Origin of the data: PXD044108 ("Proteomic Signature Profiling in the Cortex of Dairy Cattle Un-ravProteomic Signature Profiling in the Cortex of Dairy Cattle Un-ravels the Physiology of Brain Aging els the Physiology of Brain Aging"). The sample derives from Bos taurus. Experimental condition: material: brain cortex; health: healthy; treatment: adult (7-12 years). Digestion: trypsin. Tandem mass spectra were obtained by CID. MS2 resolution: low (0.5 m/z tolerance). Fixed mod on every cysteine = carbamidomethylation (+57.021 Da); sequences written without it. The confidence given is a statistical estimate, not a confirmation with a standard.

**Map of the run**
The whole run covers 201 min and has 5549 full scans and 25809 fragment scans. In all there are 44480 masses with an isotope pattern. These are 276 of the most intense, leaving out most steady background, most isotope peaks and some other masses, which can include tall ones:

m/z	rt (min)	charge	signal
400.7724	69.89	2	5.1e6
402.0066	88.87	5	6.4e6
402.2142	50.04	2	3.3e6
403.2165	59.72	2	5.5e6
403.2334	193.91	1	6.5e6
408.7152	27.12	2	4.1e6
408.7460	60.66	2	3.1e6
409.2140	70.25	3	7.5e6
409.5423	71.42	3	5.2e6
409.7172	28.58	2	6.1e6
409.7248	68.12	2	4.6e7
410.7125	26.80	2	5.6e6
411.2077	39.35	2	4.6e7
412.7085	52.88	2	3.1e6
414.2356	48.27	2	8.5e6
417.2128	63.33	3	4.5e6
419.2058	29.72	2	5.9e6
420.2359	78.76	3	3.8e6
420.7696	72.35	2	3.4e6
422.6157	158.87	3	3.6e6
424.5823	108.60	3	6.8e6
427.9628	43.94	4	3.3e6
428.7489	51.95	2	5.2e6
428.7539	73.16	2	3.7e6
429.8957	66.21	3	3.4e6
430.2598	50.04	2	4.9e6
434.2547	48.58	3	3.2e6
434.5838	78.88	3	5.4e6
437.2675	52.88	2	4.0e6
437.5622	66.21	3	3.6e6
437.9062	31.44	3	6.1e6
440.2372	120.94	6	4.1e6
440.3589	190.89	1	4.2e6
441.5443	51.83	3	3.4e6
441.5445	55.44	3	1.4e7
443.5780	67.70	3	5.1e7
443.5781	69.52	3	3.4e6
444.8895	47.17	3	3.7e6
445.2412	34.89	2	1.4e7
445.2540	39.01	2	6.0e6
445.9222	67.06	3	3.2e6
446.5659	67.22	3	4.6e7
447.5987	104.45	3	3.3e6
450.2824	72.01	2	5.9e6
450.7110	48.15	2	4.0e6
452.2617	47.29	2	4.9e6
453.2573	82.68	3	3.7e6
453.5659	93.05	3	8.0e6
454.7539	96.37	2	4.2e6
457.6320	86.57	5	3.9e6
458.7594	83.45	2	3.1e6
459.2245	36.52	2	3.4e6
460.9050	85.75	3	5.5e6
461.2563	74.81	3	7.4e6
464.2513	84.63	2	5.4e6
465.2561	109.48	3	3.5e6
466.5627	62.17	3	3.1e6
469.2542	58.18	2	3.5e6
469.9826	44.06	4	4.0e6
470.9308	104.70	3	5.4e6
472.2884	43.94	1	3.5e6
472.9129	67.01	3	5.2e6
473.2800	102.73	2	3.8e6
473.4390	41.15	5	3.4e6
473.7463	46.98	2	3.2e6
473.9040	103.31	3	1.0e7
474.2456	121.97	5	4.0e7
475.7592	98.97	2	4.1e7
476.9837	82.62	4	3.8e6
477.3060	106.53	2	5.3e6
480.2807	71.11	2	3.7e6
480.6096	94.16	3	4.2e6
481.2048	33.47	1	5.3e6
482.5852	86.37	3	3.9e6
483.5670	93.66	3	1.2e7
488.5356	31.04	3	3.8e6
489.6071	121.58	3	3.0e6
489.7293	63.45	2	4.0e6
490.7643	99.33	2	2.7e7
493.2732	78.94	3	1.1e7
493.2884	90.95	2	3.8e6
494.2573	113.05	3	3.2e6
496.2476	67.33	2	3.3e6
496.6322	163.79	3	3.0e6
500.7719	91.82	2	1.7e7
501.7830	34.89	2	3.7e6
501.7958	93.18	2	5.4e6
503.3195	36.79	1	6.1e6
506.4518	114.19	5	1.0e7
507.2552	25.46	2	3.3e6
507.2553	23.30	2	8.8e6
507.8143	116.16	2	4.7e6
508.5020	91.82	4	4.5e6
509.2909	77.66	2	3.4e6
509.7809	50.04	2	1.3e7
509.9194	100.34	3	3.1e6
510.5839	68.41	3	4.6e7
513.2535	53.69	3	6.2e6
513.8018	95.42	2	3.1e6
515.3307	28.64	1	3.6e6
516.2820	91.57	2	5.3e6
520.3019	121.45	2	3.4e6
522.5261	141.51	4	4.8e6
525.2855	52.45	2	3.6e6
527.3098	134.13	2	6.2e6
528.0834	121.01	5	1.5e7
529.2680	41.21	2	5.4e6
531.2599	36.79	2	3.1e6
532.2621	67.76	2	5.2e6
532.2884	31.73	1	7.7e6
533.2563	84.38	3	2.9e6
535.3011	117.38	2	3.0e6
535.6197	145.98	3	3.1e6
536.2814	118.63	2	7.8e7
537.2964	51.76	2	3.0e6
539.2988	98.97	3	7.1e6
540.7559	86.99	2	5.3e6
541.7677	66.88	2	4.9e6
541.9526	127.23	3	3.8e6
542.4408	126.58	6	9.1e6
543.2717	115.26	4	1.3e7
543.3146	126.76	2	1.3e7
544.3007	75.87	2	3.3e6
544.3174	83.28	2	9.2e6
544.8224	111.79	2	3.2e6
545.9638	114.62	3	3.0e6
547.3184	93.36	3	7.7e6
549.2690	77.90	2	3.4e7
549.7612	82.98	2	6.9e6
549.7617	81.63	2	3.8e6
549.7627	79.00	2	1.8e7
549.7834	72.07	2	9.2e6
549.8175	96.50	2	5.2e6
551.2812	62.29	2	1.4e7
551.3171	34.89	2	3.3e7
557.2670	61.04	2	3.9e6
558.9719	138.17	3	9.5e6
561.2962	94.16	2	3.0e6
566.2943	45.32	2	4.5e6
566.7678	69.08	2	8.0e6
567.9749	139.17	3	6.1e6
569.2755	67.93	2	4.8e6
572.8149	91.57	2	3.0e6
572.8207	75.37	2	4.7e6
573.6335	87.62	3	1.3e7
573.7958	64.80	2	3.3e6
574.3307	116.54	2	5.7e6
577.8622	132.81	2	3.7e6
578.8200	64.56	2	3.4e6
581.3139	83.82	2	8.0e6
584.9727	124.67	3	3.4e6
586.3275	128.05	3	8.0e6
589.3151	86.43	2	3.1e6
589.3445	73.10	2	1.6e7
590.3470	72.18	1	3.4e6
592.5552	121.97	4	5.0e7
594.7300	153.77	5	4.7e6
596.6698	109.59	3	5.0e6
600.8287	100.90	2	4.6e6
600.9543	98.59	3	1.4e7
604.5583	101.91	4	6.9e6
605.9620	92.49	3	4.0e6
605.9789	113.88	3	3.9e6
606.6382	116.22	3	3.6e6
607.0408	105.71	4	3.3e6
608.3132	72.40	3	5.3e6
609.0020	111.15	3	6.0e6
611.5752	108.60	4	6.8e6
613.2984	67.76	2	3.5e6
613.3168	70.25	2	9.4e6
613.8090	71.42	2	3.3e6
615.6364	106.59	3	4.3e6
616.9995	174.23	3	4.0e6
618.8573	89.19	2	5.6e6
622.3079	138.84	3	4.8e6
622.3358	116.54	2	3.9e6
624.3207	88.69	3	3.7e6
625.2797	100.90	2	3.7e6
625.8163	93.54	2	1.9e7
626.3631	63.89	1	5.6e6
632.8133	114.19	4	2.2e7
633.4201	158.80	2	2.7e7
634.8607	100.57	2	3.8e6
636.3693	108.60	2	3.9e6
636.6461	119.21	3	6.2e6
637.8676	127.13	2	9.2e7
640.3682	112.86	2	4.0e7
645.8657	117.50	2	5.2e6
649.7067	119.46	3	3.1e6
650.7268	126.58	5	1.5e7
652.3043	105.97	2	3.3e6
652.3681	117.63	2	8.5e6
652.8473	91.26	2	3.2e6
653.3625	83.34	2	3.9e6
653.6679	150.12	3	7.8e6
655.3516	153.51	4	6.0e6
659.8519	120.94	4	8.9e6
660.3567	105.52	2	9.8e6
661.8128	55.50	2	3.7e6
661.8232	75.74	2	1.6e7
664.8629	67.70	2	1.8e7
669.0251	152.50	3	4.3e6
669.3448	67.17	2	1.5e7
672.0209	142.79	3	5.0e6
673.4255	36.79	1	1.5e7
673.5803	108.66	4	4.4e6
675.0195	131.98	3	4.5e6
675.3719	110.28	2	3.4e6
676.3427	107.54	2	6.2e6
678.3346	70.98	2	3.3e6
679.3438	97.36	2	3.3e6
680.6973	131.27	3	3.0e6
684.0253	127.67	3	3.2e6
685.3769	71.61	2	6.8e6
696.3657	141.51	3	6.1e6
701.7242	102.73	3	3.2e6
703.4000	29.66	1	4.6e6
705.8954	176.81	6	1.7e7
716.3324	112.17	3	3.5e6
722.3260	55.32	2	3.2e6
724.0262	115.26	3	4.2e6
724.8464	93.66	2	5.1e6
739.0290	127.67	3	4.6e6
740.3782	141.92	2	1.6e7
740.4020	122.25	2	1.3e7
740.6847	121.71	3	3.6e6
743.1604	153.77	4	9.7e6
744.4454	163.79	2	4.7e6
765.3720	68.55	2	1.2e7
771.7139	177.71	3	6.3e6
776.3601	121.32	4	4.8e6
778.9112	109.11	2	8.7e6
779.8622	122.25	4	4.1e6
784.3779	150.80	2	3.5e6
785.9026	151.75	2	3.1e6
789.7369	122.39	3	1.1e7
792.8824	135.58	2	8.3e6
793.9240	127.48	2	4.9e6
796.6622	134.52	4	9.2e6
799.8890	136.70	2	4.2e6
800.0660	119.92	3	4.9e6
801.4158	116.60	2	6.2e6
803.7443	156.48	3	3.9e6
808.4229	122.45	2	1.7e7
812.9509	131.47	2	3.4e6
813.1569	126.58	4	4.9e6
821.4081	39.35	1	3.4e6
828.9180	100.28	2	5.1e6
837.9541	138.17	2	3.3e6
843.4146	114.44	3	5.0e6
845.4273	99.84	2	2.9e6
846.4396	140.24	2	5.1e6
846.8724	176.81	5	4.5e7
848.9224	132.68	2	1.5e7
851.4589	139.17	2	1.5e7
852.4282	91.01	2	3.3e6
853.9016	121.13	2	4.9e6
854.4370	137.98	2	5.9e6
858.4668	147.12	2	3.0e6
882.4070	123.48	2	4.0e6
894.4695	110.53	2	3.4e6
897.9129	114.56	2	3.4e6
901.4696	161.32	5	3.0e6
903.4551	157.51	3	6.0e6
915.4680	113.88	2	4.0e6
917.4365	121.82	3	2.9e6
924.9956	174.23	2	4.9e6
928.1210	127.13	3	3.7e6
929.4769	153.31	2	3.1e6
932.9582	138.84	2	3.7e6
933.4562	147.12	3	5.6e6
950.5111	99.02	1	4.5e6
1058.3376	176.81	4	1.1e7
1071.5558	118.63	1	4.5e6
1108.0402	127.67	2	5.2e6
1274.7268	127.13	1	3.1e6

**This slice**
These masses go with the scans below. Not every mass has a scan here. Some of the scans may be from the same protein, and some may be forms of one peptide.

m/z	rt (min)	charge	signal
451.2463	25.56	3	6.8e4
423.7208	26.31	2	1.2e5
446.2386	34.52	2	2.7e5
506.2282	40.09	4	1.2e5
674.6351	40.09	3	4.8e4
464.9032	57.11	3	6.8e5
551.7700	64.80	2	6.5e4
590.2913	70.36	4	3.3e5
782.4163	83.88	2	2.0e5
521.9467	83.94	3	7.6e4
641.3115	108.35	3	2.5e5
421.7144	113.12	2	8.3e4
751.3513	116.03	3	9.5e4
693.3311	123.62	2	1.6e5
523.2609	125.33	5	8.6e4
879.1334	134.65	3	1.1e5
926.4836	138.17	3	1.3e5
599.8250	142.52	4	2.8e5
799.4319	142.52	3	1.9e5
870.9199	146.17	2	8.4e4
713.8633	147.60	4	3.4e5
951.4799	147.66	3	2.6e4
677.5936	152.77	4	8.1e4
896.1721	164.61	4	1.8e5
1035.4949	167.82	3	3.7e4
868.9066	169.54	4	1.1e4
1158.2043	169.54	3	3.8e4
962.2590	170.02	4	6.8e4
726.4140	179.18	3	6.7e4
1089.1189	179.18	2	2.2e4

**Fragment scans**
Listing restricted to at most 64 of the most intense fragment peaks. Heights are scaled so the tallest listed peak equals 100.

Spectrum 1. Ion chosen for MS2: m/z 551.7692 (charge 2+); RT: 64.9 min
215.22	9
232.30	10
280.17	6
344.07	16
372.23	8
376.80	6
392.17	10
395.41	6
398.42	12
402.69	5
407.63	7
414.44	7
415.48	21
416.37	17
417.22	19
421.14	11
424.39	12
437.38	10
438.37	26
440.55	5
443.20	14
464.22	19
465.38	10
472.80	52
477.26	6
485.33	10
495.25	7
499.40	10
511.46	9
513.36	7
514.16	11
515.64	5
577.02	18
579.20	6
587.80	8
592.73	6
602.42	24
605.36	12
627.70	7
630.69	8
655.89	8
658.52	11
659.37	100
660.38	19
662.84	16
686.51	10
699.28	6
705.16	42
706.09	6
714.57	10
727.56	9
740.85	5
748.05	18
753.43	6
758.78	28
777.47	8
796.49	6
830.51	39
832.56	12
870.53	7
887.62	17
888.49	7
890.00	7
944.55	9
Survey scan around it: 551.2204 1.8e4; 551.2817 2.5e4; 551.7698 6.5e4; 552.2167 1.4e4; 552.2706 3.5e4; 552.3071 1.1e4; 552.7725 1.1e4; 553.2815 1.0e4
Ion assignments: 232.30: y2, 659.37: y7, 495.25: y11 2+, 602.42: b7, 215.22: y2-NH3, 660.38: y7 isotope
Top candidate: LGAMAASGDPGR - 55%
From: Ribokinase (RBKS, A0AAA9S900), if the peptide is right

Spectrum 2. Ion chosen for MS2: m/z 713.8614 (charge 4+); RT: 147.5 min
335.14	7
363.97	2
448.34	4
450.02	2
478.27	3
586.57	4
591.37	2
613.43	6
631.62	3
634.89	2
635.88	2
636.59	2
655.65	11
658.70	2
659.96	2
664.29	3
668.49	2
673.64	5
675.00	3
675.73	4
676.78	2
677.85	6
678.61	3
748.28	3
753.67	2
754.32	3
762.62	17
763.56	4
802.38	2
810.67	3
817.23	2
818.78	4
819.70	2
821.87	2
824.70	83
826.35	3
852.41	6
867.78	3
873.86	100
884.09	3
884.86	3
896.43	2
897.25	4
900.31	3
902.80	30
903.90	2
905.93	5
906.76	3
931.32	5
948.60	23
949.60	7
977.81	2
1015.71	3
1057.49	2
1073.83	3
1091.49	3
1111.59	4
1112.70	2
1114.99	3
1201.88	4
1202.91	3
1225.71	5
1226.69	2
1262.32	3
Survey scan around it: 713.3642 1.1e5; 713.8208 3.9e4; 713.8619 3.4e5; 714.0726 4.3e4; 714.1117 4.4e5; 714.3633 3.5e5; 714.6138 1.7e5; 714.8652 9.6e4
Ion assignments: 591.37: y5, 1015.71: y8, 1201.88: y9, 931.32: y16 2+, 824.70: y21 3+, 902.80: y23 3+, 873.86: y22 3+ or y15-H2O 2+, 1202.91: y9 isotope
Top candidate: FSFPDELRPAVVHGVWYFNSPYPK - 90%
From: Myelin associated glycoprotein (MAG, A0AAA9TU91)

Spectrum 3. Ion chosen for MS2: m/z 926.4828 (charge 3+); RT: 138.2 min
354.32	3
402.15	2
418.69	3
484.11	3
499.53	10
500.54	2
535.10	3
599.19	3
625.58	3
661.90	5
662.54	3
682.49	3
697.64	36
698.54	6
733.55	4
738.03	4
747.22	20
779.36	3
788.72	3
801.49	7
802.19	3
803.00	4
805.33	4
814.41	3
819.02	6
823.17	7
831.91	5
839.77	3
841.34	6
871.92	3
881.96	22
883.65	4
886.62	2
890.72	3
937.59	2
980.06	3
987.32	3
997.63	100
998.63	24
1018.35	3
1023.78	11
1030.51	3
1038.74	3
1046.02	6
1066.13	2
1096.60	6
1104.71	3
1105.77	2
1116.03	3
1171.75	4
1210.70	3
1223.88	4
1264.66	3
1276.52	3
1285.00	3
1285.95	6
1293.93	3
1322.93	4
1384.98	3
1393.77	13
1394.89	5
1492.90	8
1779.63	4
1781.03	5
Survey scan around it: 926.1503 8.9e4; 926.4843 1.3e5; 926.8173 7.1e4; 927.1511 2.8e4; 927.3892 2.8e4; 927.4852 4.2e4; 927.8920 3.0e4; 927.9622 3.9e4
Ion assignments: 997.63: y9, 499.53: y9 2+, 1096.60: y10, 661.90: b12 2+, 1393.77: b13, 697.64: b13 2+, 1492.90: b14, 747.22: b14 2+, 890.72: b17 2+, 682.49: y6-H2O, 998.63: y9 isotope, 1394.89: b13 isotope
Top candidate: GAEIVADTFRDFAVSTVPVTSTSHLR as its M+1 isotope - 35%
From: Putative hydrolase DDAH2 (DDAH2, Q3SX44), if the peptide is right

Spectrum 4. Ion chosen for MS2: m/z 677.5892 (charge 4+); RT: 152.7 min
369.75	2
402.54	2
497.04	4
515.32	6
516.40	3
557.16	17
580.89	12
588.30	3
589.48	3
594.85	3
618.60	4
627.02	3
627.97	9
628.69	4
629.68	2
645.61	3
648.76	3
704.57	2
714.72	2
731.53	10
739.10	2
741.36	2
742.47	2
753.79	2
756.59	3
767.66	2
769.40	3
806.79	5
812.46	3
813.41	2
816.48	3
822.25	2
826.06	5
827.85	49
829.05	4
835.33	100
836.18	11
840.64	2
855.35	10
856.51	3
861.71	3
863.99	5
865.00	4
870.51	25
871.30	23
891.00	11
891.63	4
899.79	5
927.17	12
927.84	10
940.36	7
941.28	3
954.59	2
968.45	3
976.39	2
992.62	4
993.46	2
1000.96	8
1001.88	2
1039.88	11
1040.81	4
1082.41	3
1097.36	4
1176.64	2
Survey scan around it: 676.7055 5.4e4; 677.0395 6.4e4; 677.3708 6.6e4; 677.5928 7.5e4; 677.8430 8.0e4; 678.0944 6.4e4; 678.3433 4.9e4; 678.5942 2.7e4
Ion assignments: none made
Top candidate: no reliable match

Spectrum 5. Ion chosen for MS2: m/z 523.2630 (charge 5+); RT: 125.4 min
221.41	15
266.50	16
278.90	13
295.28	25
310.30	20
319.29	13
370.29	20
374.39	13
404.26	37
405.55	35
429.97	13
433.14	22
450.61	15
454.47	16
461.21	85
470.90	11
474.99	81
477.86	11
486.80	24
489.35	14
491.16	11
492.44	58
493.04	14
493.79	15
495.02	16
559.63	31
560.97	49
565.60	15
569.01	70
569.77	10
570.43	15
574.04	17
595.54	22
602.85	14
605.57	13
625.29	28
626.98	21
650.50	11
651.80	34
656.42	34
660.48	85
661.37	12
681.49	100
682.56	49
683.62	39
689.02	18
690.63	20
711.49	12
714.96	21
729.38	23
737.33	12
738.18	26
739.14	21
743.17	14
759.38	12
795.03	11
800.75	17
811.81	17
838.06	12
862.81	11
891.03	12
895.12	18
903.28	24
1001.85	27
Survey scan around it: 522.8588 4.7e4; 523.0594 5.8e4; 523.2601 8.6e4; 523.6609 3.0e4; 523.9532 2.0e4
Ion assignments: none made
Top candidate: no peptide assigned

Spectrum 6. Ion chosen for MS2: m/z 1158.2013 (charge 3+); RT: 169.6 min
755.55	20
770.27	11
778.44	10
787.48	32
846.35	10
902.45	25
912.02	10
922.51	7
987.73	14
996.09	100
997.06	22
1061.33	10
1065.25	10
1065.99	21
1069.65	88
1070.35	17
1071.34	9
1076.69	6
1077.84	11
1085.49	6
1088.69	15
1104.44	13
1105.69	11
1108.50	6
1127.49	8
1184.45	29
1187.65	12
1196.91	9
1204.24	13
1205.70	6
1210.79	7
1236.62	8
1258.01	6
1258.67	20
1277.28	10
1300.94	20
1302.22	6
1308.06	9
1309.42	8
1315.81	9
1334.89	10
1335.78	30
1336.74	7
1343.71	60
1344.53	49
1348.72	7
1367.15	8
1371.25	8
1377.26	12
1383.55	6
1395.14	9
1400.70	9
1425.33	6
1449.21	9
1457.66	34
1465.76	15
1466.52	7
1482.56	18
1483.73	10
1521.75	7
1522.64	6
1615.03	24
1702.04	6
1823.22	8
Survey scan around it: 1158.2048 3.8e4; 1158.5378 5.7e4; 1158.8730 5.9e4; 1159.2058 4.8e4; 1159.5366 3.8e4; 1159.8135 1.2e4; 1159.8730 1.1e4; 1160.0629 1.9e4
Ion assignments: 755.55: y6, 1196.91: y9, 996.09: y17 2+, 1069.65: y18 2+, 1343.71: y23 2+, 1457.66: y25 2+, 1521.75: y26 2+, 1615.03: y28 2+, 787.48: b7, 1105.69: b10, 1335.78: b12, 1482.56: b13, 1334.89: y23-H2O 2+, 1187.65: b11-NH3, 1465.76: b13-NH3, 1277.28: b23-H2O 2+, 902.45: y7 or b17-H2O 2+, 1336.74: b12 isotope, 1483.73: b13 isotope
Top candidate: DEDAENLGNFVMFPANGNIDLMYFPYYGKK - 99%
From: a variant or close relative of Sodium/potassium-transporting ATPase subunit beta-2 (ATP1B2, Q28030)

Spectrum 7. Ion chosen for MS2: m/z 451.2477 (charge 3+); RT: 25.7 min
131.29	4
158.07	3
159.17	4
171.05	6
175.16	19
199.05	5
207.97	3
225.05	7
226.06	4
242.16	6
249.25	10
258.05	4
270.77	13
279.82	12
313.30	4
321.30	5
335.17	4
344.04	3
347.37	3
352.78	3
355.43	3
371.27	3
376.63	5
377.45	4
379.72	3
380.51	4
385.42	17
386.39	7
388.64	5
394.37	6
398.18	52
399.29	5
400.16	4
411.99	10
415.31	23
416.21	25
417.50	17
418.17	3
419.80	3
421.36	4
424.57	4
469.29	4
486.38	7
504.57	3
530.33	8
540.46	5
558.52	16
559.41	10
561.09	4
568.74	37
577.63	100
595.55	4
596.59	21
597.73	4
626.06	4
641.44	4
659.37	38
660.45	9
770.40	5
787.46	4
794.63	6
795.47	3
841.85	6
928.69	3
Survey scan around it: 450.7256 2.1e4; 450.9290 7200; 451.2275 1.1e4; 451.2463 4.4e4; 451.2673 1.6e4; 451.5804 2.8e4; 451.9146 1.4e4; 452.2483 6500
Ion assignments: 558.52: y5, 279.82: y5 2+, 249.25: y7 3+, 421.36: y8 2+, 577.63: y11 2+, 385.42: y11 3+, 626.06: y12 2+, 199.05: b2, 398.18: b8 2+, 171.05: a2, 568.74: y11-H2O 2+ or y11-NH3 2+
Top candidate: TPPKSPGEPAKDK - 98%
From: Tubulin polymerization-promoting protein (TPPP, Q27957)

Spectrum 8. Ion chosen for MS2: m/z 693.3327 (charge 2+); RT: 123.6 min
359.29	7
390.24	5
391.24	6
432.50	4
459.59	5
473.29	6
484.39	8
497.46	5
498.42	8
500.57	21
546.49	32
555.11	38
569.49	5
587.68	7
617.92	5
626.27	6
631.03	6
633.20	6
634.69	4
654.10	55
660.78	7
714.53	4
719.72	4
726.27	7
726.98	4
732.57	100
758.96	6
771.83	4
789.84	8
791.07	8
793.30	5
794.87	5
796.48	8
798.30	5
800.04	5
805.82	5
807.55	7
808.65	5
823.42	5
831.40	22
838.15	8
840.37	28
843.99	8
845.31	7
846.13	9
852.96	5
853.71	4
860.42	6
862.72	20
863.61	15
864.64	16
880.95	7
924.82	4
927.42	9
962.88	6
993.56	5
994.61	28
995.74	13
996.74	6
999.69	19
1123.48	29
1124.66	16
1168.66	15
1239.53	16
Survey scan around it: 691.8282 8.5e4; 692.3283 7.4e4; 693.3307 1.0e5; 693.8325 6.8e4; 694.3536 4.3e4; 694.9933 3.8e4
Ion assignments: 498.42: b5, 927.42: b8, 1239.53: b11, 1123.48: b10-NH3 or y9-NH3
Top candidate: GTSDHEYHRGVK - 65%
From: Transcription activation suppressor family member 2 (TASOR2, A0A3Q1LHI4), if the peptide is right

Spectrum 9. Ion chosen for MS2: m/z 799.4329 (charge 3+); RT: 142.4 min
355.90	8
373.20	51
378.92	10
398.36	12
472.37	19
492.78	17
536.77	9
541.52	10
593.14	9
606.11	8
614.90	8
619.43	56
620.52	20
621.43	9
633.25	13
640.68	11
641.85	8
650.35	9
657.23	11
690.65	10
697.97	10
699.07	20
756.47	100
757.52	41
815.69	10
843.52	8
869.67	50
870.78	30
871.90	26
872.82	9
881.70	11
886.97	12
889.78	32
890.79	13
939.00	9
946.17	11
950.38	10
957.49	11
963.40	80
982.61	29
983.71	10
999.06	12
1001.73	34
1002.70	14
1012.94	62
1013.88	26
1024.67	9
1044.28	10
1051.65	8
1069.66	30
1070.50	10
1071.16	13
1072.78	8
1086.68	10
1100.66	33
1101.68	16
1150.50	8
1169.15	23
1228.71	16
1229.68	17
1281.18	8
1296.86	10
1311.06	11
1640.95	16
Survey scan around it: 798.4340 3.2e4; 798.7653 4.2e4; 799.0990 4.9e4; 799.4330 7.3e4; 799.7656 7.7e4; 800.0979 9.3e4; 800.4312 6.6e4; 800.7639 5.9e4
Ion assignments: 373.20: y3, 472.37: y4, 619.43: y5, 756.47: y6, 378.92: y6 2+, 869.67: y7, 982.61: y8, 1069.66: y9, 1296.86: y11, 1001.73: b8, 1100.66: b9, 1228.71: b10, 614.90: b10 2+, 1640.95: b14, 889.78: b15 2+, 963.40: b16 2+, 1012.94: b17 2+, 1051.65: y9-H2O, 606.11: b10-H2O 2+, 620.52: y5 isotope, 757.52: y6 isotope, 983.71: y8 isotope, 1002.70: b8 isotope, 1070.50: y9 isotope, 1101.68: b9 isotope
Top candidate: LREEEGTWVQVSLLHFVPTR - 99%
From: Myelin associated glycoprotein (MAG, A0AAA9TU91)

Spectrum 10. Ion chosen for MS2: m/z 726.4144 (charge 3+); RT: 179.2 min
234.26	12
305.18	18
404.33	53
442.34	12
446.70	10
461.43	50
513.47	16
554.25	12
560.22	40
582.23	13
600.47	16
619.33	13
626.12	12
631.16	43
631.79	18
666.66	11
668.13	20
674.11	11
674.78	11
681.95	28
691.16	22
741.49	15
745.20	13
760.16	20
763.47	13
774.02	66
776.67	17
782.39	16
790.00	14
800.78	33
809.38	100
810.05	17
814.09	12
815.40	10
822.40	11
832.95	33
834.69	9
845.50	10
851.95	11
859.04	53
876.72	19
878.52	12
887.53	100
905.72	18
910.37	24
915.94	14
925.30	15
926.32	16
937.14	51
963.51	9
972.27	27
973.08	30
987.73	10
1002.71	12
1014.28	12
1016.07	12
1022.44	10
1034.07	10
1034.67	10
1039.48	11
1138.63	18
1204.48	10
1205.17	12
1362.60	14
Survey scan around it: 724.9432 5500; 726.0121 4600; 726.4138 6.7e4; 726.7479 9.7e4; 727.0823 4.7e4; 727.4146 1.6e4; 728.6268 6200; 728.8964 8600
Ion assignments: 234.26: y2, 305.18: y3, 404.33: y4, 461.43: y5, 560.22: y6, 631.16: y7, 815.40: y9, 1138.63: y12, 832.95: y16 2+, 925.30: y18 2+, 442.34: b4, 600.47: b6, 763.47: b7, 910.37: b8, 1362.60: b12, 681.95: b12 2+, 774.02: b14 2+, 809.38: b15 2+, 859.04: b16 2+, 887.53: b17 2+, 937.14: b18 2+, 1016.07: b20 2+, 582.23: b6-H2O, 1022.44: b9-NH3, 800.78: b15-H2O 2+, 878.52: b17-H2O 2+, 963.51: b19-H2O 2+, 1039.48: b9 or y20 2+
Top candidate: VTQLASYFEPLILAAVGVASK - 99%
From: Talin 2 (TLN2, F1MQI1)

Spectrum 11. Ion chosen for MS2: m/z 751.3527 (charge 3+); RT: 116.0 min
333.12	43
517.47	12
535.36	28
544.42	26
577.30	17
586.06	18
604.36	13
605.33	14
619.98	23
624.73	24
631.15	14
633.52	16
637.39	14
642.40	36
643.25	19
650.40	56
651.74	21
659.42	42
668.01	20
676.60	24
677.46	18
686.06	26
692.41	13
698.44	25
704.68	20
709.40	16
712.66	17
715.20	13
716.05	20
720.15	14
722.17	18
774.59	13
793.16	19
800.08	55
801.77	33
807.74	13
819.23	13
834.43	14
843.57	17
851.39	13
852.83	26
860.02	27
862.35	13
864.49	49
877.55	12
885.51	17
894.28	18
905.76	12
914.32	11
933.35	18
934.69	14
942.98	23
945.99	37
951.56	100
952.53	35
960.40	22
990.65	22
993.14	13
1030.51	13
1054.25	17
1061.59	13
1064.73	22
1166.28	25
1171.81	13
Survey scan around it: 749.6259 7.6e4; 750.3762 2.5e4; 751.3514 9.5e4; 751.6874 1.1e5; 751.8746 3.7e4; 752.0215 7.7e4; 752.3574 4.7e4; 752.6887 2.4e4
Ion assignments: 333.12: y2, 535.36: y4, 650.40: y5, 864.49: y7, 951.56: y8, 1064.73: y9, 709.40: b6, 851.39: b8, 651.74: b12 2+, 801.77: b15 2+, 834.43: b8-NH3, 642.40: b12-H2O 2+, 686.06: b13-H2O 2+, 793.16: b15-H2O 2+, 692.41: b6-NH3 or y12-H2O 2+, 952.53: y8 isotope
Top candidate: QSN[Deamidated]SKYAASSYLSLTDSDWK - 75%; Q[Deamidated]SNSKYAASSYLSLTDSDWK - 10%
Localization is not certain.
From: Ig-like domain-containing protein (A0AAA9TYE7)

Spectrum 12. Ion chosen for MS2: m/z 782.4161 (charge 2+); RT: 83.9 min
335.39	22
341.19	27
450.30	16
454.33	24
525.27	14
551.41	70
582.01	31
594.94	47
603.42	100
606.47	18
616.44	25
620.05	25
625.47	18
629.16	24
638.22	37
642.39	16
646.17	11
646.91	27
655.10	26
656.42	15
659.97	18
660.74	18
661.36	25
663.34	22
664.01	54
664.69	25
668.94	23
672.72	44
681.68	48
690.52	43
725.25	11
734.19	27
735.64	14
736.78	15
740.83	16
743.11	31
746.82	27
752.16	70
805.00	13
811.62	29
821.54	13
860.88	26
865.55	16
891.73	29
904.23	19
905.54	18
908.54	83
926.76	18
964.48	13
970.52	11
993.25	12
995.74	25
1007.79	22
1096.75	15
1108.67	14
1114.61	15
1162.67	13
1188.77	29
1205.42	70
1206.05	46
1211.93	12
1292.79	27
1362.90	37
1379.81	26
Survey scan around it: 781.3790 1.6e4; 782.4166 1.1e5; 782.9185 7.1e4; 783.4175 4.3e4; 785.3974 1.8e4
Ion assignments: 335.39: y3, 450.30: y4, 551.41: y5, 821.54: y7, 908.54: y8, 1007.79: y9, 1108.67: y10, 1205.42: y11, 603.42: y11 2+, 1292.79: y12, 646.91: y12 2+, 1379.81: y13, 690.52: y13 2+, 656.42: b7, 1114.61: b11, 1188.77: y11-NH3, 341.19: b4-H2O, 995.74: b10-H2O, 1096.75: b11-H2O
Top candidate: AISSPTVSR[Deamidated]LTDTSK - 90%
From: Tubulin polymerization-promoting protein (TPPP, Q27957)

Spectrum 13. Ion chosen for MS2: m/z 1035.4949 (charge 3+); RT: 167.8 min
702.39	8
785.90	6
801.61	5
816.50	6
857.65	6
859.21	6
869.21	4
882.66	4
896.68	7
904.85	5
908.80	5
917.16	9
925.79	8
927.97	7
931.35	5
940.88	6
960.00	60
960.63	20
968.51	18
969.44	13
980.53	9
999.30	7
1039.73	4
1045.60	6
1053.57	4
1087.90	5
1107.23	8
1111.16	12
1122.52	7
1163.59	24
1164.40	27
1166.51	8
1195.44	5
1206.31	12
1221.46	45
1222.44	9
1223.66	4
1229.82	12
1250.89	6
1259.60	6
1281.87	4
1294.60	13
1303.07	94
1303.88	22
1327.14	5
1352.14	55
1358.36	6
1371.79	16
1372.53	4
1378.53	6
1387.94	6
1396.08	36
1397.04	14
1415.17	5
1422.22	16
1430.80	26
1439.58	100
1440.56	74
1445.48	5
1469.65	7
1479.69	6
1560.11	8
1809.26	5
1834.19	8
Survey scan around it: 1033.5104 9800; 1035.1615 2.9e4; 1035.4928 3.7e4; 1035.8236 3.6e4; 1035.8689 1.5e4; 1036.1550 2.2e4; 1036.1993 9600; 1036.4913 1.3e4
Ion assignments: 702.39: y6, 1045.60: y9, 1259.60: y11, 859.21: y15 2+, 1107.23: y19 2+, 1164.40: y20 2+, 1221.46: y21 2+, 1303.07: y22 2+, 1396.08: y23 2+, 1439.58: y24 2+, 1371.79: b23 2+, 1415.17: b24 2+, 1430.80: y24-H2O 2+, 1327.14: b22-H2O 2+, 960.00: y17-H2O 2+ or y24 3+
Top candidate: LISWYDNEFGYSN[Deamidated]RVVDLMVHMASKE - 40%; LISWYDN[Deamidated]EFGYSNRVVDLMVHMASKE - 30%; LISWYDNEFGYSNR[Deamidated]VVDLMVHMASKE - 15%
Localization is not certain.
From: Glyceraldehyde-3-phosphate dehydrogenase (GAPDH, P10096)

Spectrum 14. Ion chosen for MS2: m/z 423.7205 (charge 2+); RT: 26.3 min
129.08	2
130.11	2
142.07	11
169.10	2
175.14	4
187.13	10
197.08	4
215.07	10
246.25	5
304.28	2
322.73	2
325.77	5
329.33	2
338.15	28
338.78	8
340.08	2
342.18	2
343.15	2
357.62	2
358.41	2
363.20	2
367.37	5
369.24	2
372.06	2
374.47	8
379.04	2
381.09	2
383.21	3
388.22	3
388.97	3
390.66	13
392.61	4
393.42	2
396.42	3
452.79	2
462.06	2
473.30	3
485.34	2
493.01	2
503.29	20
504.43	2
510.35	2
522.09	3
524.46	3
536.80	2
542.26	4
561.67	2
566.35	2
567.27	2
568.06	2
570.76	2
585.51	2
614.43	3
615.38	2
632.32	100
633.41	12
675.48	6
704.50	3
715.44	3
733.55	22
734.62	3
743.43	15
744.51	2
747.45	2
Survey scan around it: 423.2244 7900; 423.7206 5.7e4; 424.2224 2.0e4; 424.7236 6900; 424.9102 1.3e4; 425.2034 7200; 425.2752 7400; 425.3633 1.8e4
Ion assignments: 175.14: y1, 246.25: y2, 374.47: y3, 503.29: y4, 632.32: y5, 733.55: y6, 215.07: b2, 473.30: b4, 715.44: y6-H2O, 197.08: b2-H2O, 187.13: a2, 504.43: y4 isotope, 633.41: y5 isotope, 734.62: y6 isotope
Top candidate: ITEEQAR - 85%; LTEEQAR - 15%
I/L variants: identical fragment masses.
From: Disks large homolog 4 (DLG4, A0AAA9SNH2)

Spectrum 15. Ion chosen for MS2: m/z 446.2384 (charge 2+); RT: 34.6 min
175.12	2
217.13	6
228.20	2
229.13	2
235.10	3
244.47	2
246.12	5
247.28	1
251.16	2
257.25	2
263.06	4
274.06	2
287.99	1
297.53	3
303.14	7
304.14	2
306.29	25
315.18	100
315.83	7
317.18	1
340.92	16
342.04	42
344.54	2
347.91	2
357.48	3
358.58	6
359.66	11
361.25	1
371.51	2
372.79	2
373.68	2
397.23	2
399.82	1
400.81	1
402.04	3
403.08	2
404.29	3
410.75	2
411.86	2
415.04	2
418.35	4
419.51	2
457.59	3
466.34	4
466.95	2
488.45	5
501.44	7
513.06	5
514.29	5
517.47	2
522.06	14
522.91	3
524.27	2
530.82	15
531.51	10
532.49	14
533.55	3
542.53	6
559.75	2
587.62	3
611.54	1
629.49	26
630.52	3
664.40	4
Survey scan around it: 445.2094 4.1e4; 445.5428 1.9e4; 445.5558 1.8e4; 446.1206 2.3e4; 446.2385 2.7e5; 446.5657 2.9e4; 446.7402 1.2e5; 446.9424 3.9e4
Ion assignments: 303.14: y2, 404.29: y3, 532.49: y4, 629.49: y5, 315.18: y5 2+, 263.06: b2, 306.29: y5-H2O 2+, 342.04: b3-H2O, 235.10: a2, 533.55: y4 isotope, 630.52: y5 isotope
Top candidate: FDPQTKR - 99%
From: Interstitial collagenase (MMP1, P28053)

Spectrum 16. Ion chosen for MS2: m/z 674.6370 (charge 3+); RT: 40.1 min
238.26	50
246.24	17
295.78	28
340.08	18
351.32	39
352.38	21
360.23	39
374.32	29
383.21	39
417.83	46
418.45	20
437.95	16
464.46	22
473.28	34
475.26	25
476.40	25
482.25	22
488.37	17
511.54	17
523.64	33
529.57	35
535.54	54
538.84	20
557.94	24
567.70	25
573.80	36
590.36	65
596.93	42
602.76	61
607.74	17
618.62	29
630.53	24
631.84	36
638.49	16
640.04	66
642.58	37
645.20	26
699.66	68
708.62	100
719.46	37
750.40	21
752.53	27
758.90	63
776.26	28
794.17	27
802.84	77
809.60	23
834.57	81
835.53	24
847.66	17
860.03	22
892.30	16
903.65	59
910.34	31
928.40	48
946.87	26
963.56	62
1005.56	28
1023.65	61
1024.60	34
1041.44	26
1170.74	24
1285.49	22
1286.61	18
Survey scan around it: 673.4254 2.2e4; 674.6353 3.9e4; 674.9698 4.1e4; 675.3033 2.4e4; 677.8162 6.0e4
Ion assignments: 246.24: y2, 374.32: y3, 475.26: y4, 238.26: y4 2+, 590.36: y5, 295.78: y5 2+, 719.46: y6, 834.57: y7, 417.83: y7 2+, 963.56: y8, 482.25: y8 2+, 538.84: y9 2+, 640.04: y11 2+, 708.62: y12 2+, 758.90: y13 2+, 802.84: y14 2+, 535.54: y14 3+, 860.03: y15 2+, 573.80: y15 3+, 903.65: y16 2+, 602.76: y16 3+, 946.87: y17 2+, 631.84: y17 3+, 488.37: b5-H2O, 1041.44: b10-H2O, 835.53: y7 isotope
Top candidate: ESSDSTHTTIEDEDTKAR - 99%
From: Calcium/calmodulin-dependent protein kinase type II subunit beta (CAMK2B, Q3MHJ9)

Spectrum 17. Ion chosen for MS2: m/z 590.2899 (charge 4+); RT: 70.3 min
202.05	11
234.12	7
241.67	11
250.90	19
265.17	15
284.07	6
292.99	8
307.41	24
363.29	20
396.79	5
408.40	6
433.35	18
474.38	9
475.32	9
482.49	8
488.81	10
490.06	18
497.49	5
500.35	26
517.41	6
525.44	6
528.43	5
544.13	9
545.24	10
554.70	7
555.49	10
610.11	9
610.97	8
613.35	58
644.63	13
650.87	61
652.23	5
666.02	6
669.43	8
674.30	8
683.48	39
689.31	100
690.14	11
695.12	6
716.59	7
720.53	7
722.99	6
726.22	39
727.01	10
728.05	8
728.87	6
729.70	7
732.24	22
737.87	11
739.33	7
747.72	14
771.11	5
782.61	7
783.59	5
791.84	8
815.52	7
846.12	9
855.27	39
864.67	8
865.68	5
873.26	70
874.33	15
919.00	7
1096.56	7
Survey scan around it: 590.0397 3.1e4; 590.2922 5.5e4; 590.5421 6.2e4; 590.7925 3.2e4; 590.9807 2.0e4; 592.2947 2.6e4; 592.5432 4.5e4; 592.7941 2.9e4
Ion assignments: 363.29: y3, 500.35: y4, 250.90: y4 2+, 613.35: y5, 307.41: y5 2+, 490.06: y8 2+, 747.72: y12 2+, 855.27: y14 2+, 919.00: y15 2+, 650.87: y16 3+, 689.31: y17 3+, 732.24: y18 3+, 292.99: b2, 408.40: b3, 497.49: b8 2+, 815.52: b13 2+, 544.13: b13 3+, 873.26: b14 2+, 846.12: y14-H2O 2+, 265.17: a2, 864.67: b7 or b14-NH3 2+
Top candidate: YEDIKSKEEQELHDIHSTR as its M+1 isotope - 65%; YEDIKSKEEQ[Deamidated]ELHDIHSTR - 15%
The 1 Da shift has two readings: isotope or deamidation.
From: Neuronal membrane glycoprotein M6-a (GPM6A, Q0VD07)

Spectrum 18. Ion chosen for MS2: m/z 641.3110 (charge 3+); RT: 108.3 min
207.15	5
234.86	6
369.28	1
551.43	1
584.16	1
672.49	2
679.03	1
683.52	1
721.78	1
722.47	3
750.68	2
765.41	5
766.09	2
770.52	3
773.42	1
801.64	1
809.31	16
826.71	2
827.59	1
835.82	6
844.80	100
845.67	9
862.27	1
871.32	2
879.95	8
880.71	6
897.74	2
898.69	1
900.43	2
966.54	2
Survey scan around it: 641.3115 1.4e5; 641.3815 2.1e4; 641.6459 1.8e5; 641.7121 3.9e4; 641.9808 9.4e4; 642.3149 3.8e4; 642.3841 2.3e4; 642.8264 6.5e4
Ion assignments: 966.54: y8, 765.41: y13 2+, 809.31: y14 2+, 207.15: a2, 844.80: y15 2+ or b15 2+
Top candidate: YAASSYLSLTDSDWKSK - 99%
From: Ig-like domain-containing protein (A0AAA9TYE7)

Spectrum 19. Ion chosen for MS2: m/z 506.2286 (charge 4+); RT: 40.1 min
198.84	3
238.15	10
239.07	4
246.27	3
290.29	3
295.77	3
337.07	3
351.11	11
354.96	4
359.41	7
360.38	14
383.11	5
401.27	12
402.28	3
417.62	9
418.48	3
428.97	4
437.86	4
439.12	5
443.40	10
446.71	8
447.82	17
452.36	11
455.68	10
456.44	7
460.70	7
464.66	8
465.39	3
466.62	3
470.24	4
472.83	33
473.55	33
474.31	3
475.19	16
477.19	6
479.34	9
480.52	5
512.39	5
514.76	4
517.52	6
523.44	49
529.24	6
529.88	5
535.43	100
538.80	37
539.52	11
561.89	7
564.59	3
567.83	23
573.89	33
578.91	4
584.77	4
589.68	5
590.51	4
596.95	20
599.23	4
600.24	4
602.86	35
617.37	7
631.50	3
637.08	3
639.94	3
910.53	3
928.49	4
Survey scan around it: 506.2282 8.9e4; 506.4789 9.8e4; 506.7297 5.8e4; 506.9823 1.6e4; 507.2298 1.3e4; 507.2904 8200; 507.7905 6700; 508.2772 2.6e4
The same neutral mass as scan 16, at another charge and at about the same time. Recurring here: that scan's y4, y4 2+, y7 2+, y9 2+, y11 2+, y14 3+, y15 3+ and y16 3+.
Ion assignments: 246.27: y2, 475.19: y4, 238.15: y4 2+, 360.38: y6 2+, 417.62: y7 2+, 538.80: y9 2+, 639.94: y11 2+, 472.83: y12 3+, 535.43: y14 3+, 573.89: y15 3+, 602.86: y16 3+, 473.55: b9 2+, 401.27: b4-H2O, 464.66: b9-H2O 2+, 402.28: b4-H2O isotope
Top candidate: ESSDSTHTTIEDEDTKAR - 99%
From: Calcium/calmodulin-dependent protein kinase type II subunit beta (CAMK2B, Q3MHJ9)

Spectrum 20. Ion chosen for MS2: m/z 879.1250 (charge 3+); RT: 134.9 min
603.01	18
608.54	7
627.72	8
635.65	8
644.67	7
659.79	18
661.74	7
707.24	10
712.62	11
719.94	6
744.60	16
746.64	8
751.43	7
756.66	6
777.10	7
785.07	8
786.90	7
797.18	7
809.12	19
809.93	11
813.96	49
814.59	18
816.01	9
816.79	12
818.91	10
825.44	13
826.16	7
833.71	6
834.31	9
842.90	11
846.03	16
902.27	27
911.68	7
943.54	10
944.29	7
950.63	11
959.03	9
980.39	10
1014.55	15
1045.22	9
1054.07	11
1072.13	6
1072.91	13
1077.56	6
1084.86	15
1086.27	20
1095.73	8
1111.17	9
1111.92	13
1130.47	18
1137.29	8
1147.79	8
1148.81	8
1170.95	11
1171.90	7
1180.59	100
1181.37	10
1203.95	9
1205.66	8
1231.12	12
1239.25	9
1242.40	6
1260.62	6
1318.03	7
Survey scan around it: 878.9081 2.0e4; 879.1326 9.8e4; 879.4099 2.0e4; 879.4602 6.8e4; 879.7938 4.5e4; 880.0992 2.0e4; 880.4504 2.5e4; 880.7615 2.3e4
Ion assignments: none made
Top candidate: no peptide assigned

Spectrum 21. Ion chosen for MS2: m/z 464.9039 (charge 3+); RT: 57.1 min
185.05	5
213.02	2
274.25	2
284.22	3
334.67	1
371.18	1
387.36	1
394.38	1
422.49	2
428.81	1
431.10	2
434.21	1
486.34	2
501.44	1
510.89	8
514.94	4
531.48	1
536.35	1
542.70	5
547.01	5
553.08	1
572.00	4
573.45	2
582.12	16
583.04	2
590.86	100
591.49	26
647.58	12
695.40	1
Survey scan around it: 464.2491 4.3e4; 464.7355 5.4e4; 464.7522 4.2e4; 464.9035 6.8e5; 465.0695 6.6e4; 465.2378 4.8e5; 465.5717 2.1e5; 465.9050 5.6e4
Ion assignments: 510.89: y9 2+, 590.86: y10 2+, 647.58: y11 2+, 213.02: b2, 573.45: b10 2+, 185.05: a2, 582.12: y10-H2O 2+ or y10-NH3 2+
Top candidate: VICTSHNLYGTK - 90%
From: Myelin associated glycoprotein (MAG, A0AAA9TU91)

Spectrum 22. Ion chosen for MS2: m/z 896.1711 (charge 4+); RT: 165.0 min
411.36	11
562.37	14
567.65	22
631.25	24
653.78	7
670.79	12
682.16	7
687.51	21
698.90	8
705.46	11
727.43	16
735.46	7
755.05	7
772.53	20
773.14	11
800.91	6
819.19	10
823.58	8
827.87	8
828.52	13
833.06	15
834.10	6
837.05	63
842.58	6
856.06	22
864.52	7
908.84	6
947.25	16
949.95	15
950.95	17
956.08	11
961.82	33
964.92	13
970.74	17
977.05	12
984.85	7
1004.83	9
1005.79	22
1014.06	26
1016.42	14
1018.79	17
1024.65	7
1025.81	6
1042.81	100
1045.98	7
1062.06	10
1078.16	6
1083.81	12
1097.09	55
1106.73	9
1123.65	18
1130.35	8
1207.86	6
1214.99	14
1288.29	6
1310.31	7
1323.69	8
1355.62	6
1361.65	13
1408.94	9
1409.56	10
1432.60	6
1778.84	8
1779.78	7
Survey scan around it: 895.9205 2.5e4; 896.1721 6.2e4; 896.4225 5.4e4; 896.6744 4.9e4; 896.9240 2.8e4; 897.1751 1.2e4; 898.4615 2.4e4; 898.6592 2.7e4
Ion assignments: 411.36: y3, 567.65: y5, 1123.65: y9, 562.37: y9 2+, 687.51: y11 2+, 772.53: y13 2+, 837.05: y14 2+, 949.95: y16 2+, 1014.06: y17 2+, 1078.16: y18 2+, 1214.99: y20 2+, 856.06: y21 3+, 908.84: y23 3+, 947.25: y24 3+, 970.74: y25 3+, 1042.81: y27 3+, 1097.09: y28 3+, 1016.42: b9, 961.82: b24 3+, 1024.65: b26 3+, 1106.73: y9-NH3, 1355.62: y11-H2O, 1778.84: b15-NH3, 1045.98: b18-H2O 2+, 1779.78: b15-NH3 isotope
Top candidate: EYYSEADASHCIQQILEAVLHCHQMGVVHR as its M+1 isotope - 75%; EYYSEADASHCIQ[Deamidated]QILEAVLHCHQMGVVHR - 5%
From: Calcium/calmodulin-dependent protein kinase type II subunit beta (CAMK2B, Q3MHJ9)

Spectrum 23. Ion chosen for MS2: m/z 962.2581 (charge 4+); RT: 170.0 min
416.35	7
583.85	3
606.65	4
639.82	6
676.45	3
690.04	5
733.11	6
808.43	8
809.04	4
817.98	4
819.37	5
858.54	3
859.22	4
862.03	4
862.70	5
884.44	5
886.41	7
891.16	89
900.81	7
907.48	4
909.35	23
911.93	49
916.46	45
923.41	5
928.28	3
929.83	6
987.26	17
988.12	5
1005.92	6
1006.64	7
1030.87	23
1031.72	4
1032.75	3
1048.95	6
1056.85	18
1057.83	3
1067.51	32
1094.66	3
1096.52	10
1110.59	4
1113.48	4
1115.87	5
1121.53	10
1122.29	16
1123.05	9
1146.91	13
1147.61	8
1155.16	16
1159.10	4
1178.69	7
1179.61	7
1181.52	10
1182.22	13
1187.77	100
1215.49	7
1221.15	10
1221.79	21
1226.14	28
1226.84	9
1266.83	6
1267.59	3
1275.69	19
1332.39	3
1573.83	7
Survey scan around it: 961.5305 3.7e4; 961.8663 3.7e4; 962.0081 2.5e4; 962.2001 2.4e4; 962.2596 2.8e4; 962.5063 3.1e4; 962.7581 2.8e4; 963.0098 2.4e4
Ion assignments: 416.35: y3, 808.43: y14 2+, 859.22: y15 2+, 909.35: y16 2+, 987.26: y18 2+, 1030.87: y19 2+, 1096.52: y20 2+, 1146.91: y21 2+, 1226.14: y23 2+, 1275.69: y24 2+, 1332.39: y25 2+, 1067.51: y30 3+, 1121.53: y31 3+, 1187.77: y33 3+, 1221.79: y34 3+, 819.37: b8, 1094.66: y10-H2O
Top candidate: LATPTYGDLNHLVSATMSGVTTSLRFPGQLN[Deamidated]ADLRK - 50%; LATPTYGDLNHLVSATMSGVTTSLRFPGQ[Deamidated]LNADLRK - 30%
Localization is not certain.
From: Tubulin beta-3 chain (TUBB3, Q2T9S0), if the peptide is right

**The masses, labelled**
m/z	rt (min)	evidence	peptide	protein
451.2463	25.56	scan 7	TPPKSPGEPAKDK	TPPP
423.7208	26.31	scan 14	ITEEQAR	DLG4
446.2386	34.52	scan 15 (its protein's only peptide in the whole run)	FDPQTKR	MMP1 (rests on one peptide)
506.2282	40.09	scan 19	ESSDSTHTTIEDEDTKAR	CAMK2B
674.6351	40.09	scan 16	ESSDSTHTTIEDEDTKAR	CAMK2B
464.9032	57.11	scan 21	VICTSHNLYGTK	MAG
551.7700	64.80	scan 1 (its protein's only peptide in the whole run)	LGAMAASGDPGR (uncertain)	RBKS, if the peptide is right (rests on one peptide)
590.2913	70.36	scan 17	YEDIKSKEEQELHDIHSTR as its M+1 isotope (uncertain)	GPM6A
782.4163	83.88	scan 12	AISSPTVSR[Deamidated]LTDTSK	TPPP
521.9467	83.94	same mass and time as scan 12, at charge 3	AISSPTVSR[Deamidated]LTDTSK	TPPP
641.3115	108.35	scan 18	YAASSYLSLTDSDWKSK	Ig-like domain-containing protein (A0AAA9TYE7)
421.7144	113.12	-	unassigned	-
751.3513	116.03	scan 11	QSN[Deamidated]SKYAASSYLSLTDSDWK (site uncertain)	Ig-like domain-containing protein (A0AAA9TYE7)
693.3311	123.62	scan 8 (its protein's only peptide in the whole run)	GTSDHEYHRGVK (uncertain)	TASOR2, if the peptide is right (rests on one peptide)
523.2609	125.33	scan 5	unassigned	-
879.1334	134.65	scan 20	unassigned	-
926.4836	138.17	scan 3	GAEIVADTFRDFAVSTVPVTSTSHLR as its M+1 isotope (only a guess)	DDAH2, if the peptide is right
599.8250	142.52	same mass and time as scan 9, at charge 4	LREEEGTWVQVSLLHFVPTR	MAG
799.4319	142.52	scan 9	LREEEGTWVQVSLLHFVPTR	MAG
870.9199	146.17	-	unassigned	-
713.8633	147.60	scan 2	FSFPDELRPAVVHGVWYFNSPYPK	MAG
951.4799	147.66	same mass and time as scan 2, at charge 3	FSFPDELRPAVVHGVWYFNSPYPK	MAG
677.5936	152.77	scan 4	unassigned	-
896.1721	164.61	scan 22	EYYSEADASHCIQQILEAVLHCHQMGVVHR as its M+1 isotope (modification uncertain)	CAMK2B
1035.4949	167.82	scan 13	LISWYDNEFGYSN[Deamidated]RVVDLMVHMASKE (site uncertain)	GAPDH
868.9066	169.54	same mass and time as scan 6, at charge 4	DEDAENLGNFVMFPANGNIDLMYFPYYGKK	a variant or close relative of ATP1B2
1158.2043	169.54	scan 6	DEDAENLGNFVMFPANGNIDLMYFPYYGKK	a variant or close relative of ATP1B2
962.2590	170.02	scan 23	LATPTYGDLNHLVSATMSGVTTSLRFPGQLN[Deamidated]ADLRK (uncertain)	TUBB3, if the peptide is right
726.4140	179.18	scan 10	VTQLASYFEPLILAAVGVASK	TLN2
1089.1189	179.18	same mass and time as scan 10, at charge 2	VTQLASYFEPLILAAVGVASK	TLN2

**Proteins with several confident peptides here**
- Scans 2, 9 and 21: 3 peptides of Myelin associated glycoprotein (MAG, A0AAA9TU91). These scans cover residues 44-67, 189-208 and 486-497 of its 626 residues.
- Scans 7 and 12: 2 peptides of Tubulin polymerization-promoting protein (TPPP, Q27957). These scans cover residues 12-24 and 156-170 of its 218 residues.
- Scans 11 and 18: 2 peptides of Ig-like domain-containing protein (A0AAA9TYE7). These scans cover residues 61-82 of its 106 residues.
- Scans 16, 19 and 22: 2 peptides of Calcium/calmodulin-dependent protein kinase type II subunit beta (CAMK2B, Q3MHJ9). These scans cover residues 106-135 and 393-410 of its 542 residues.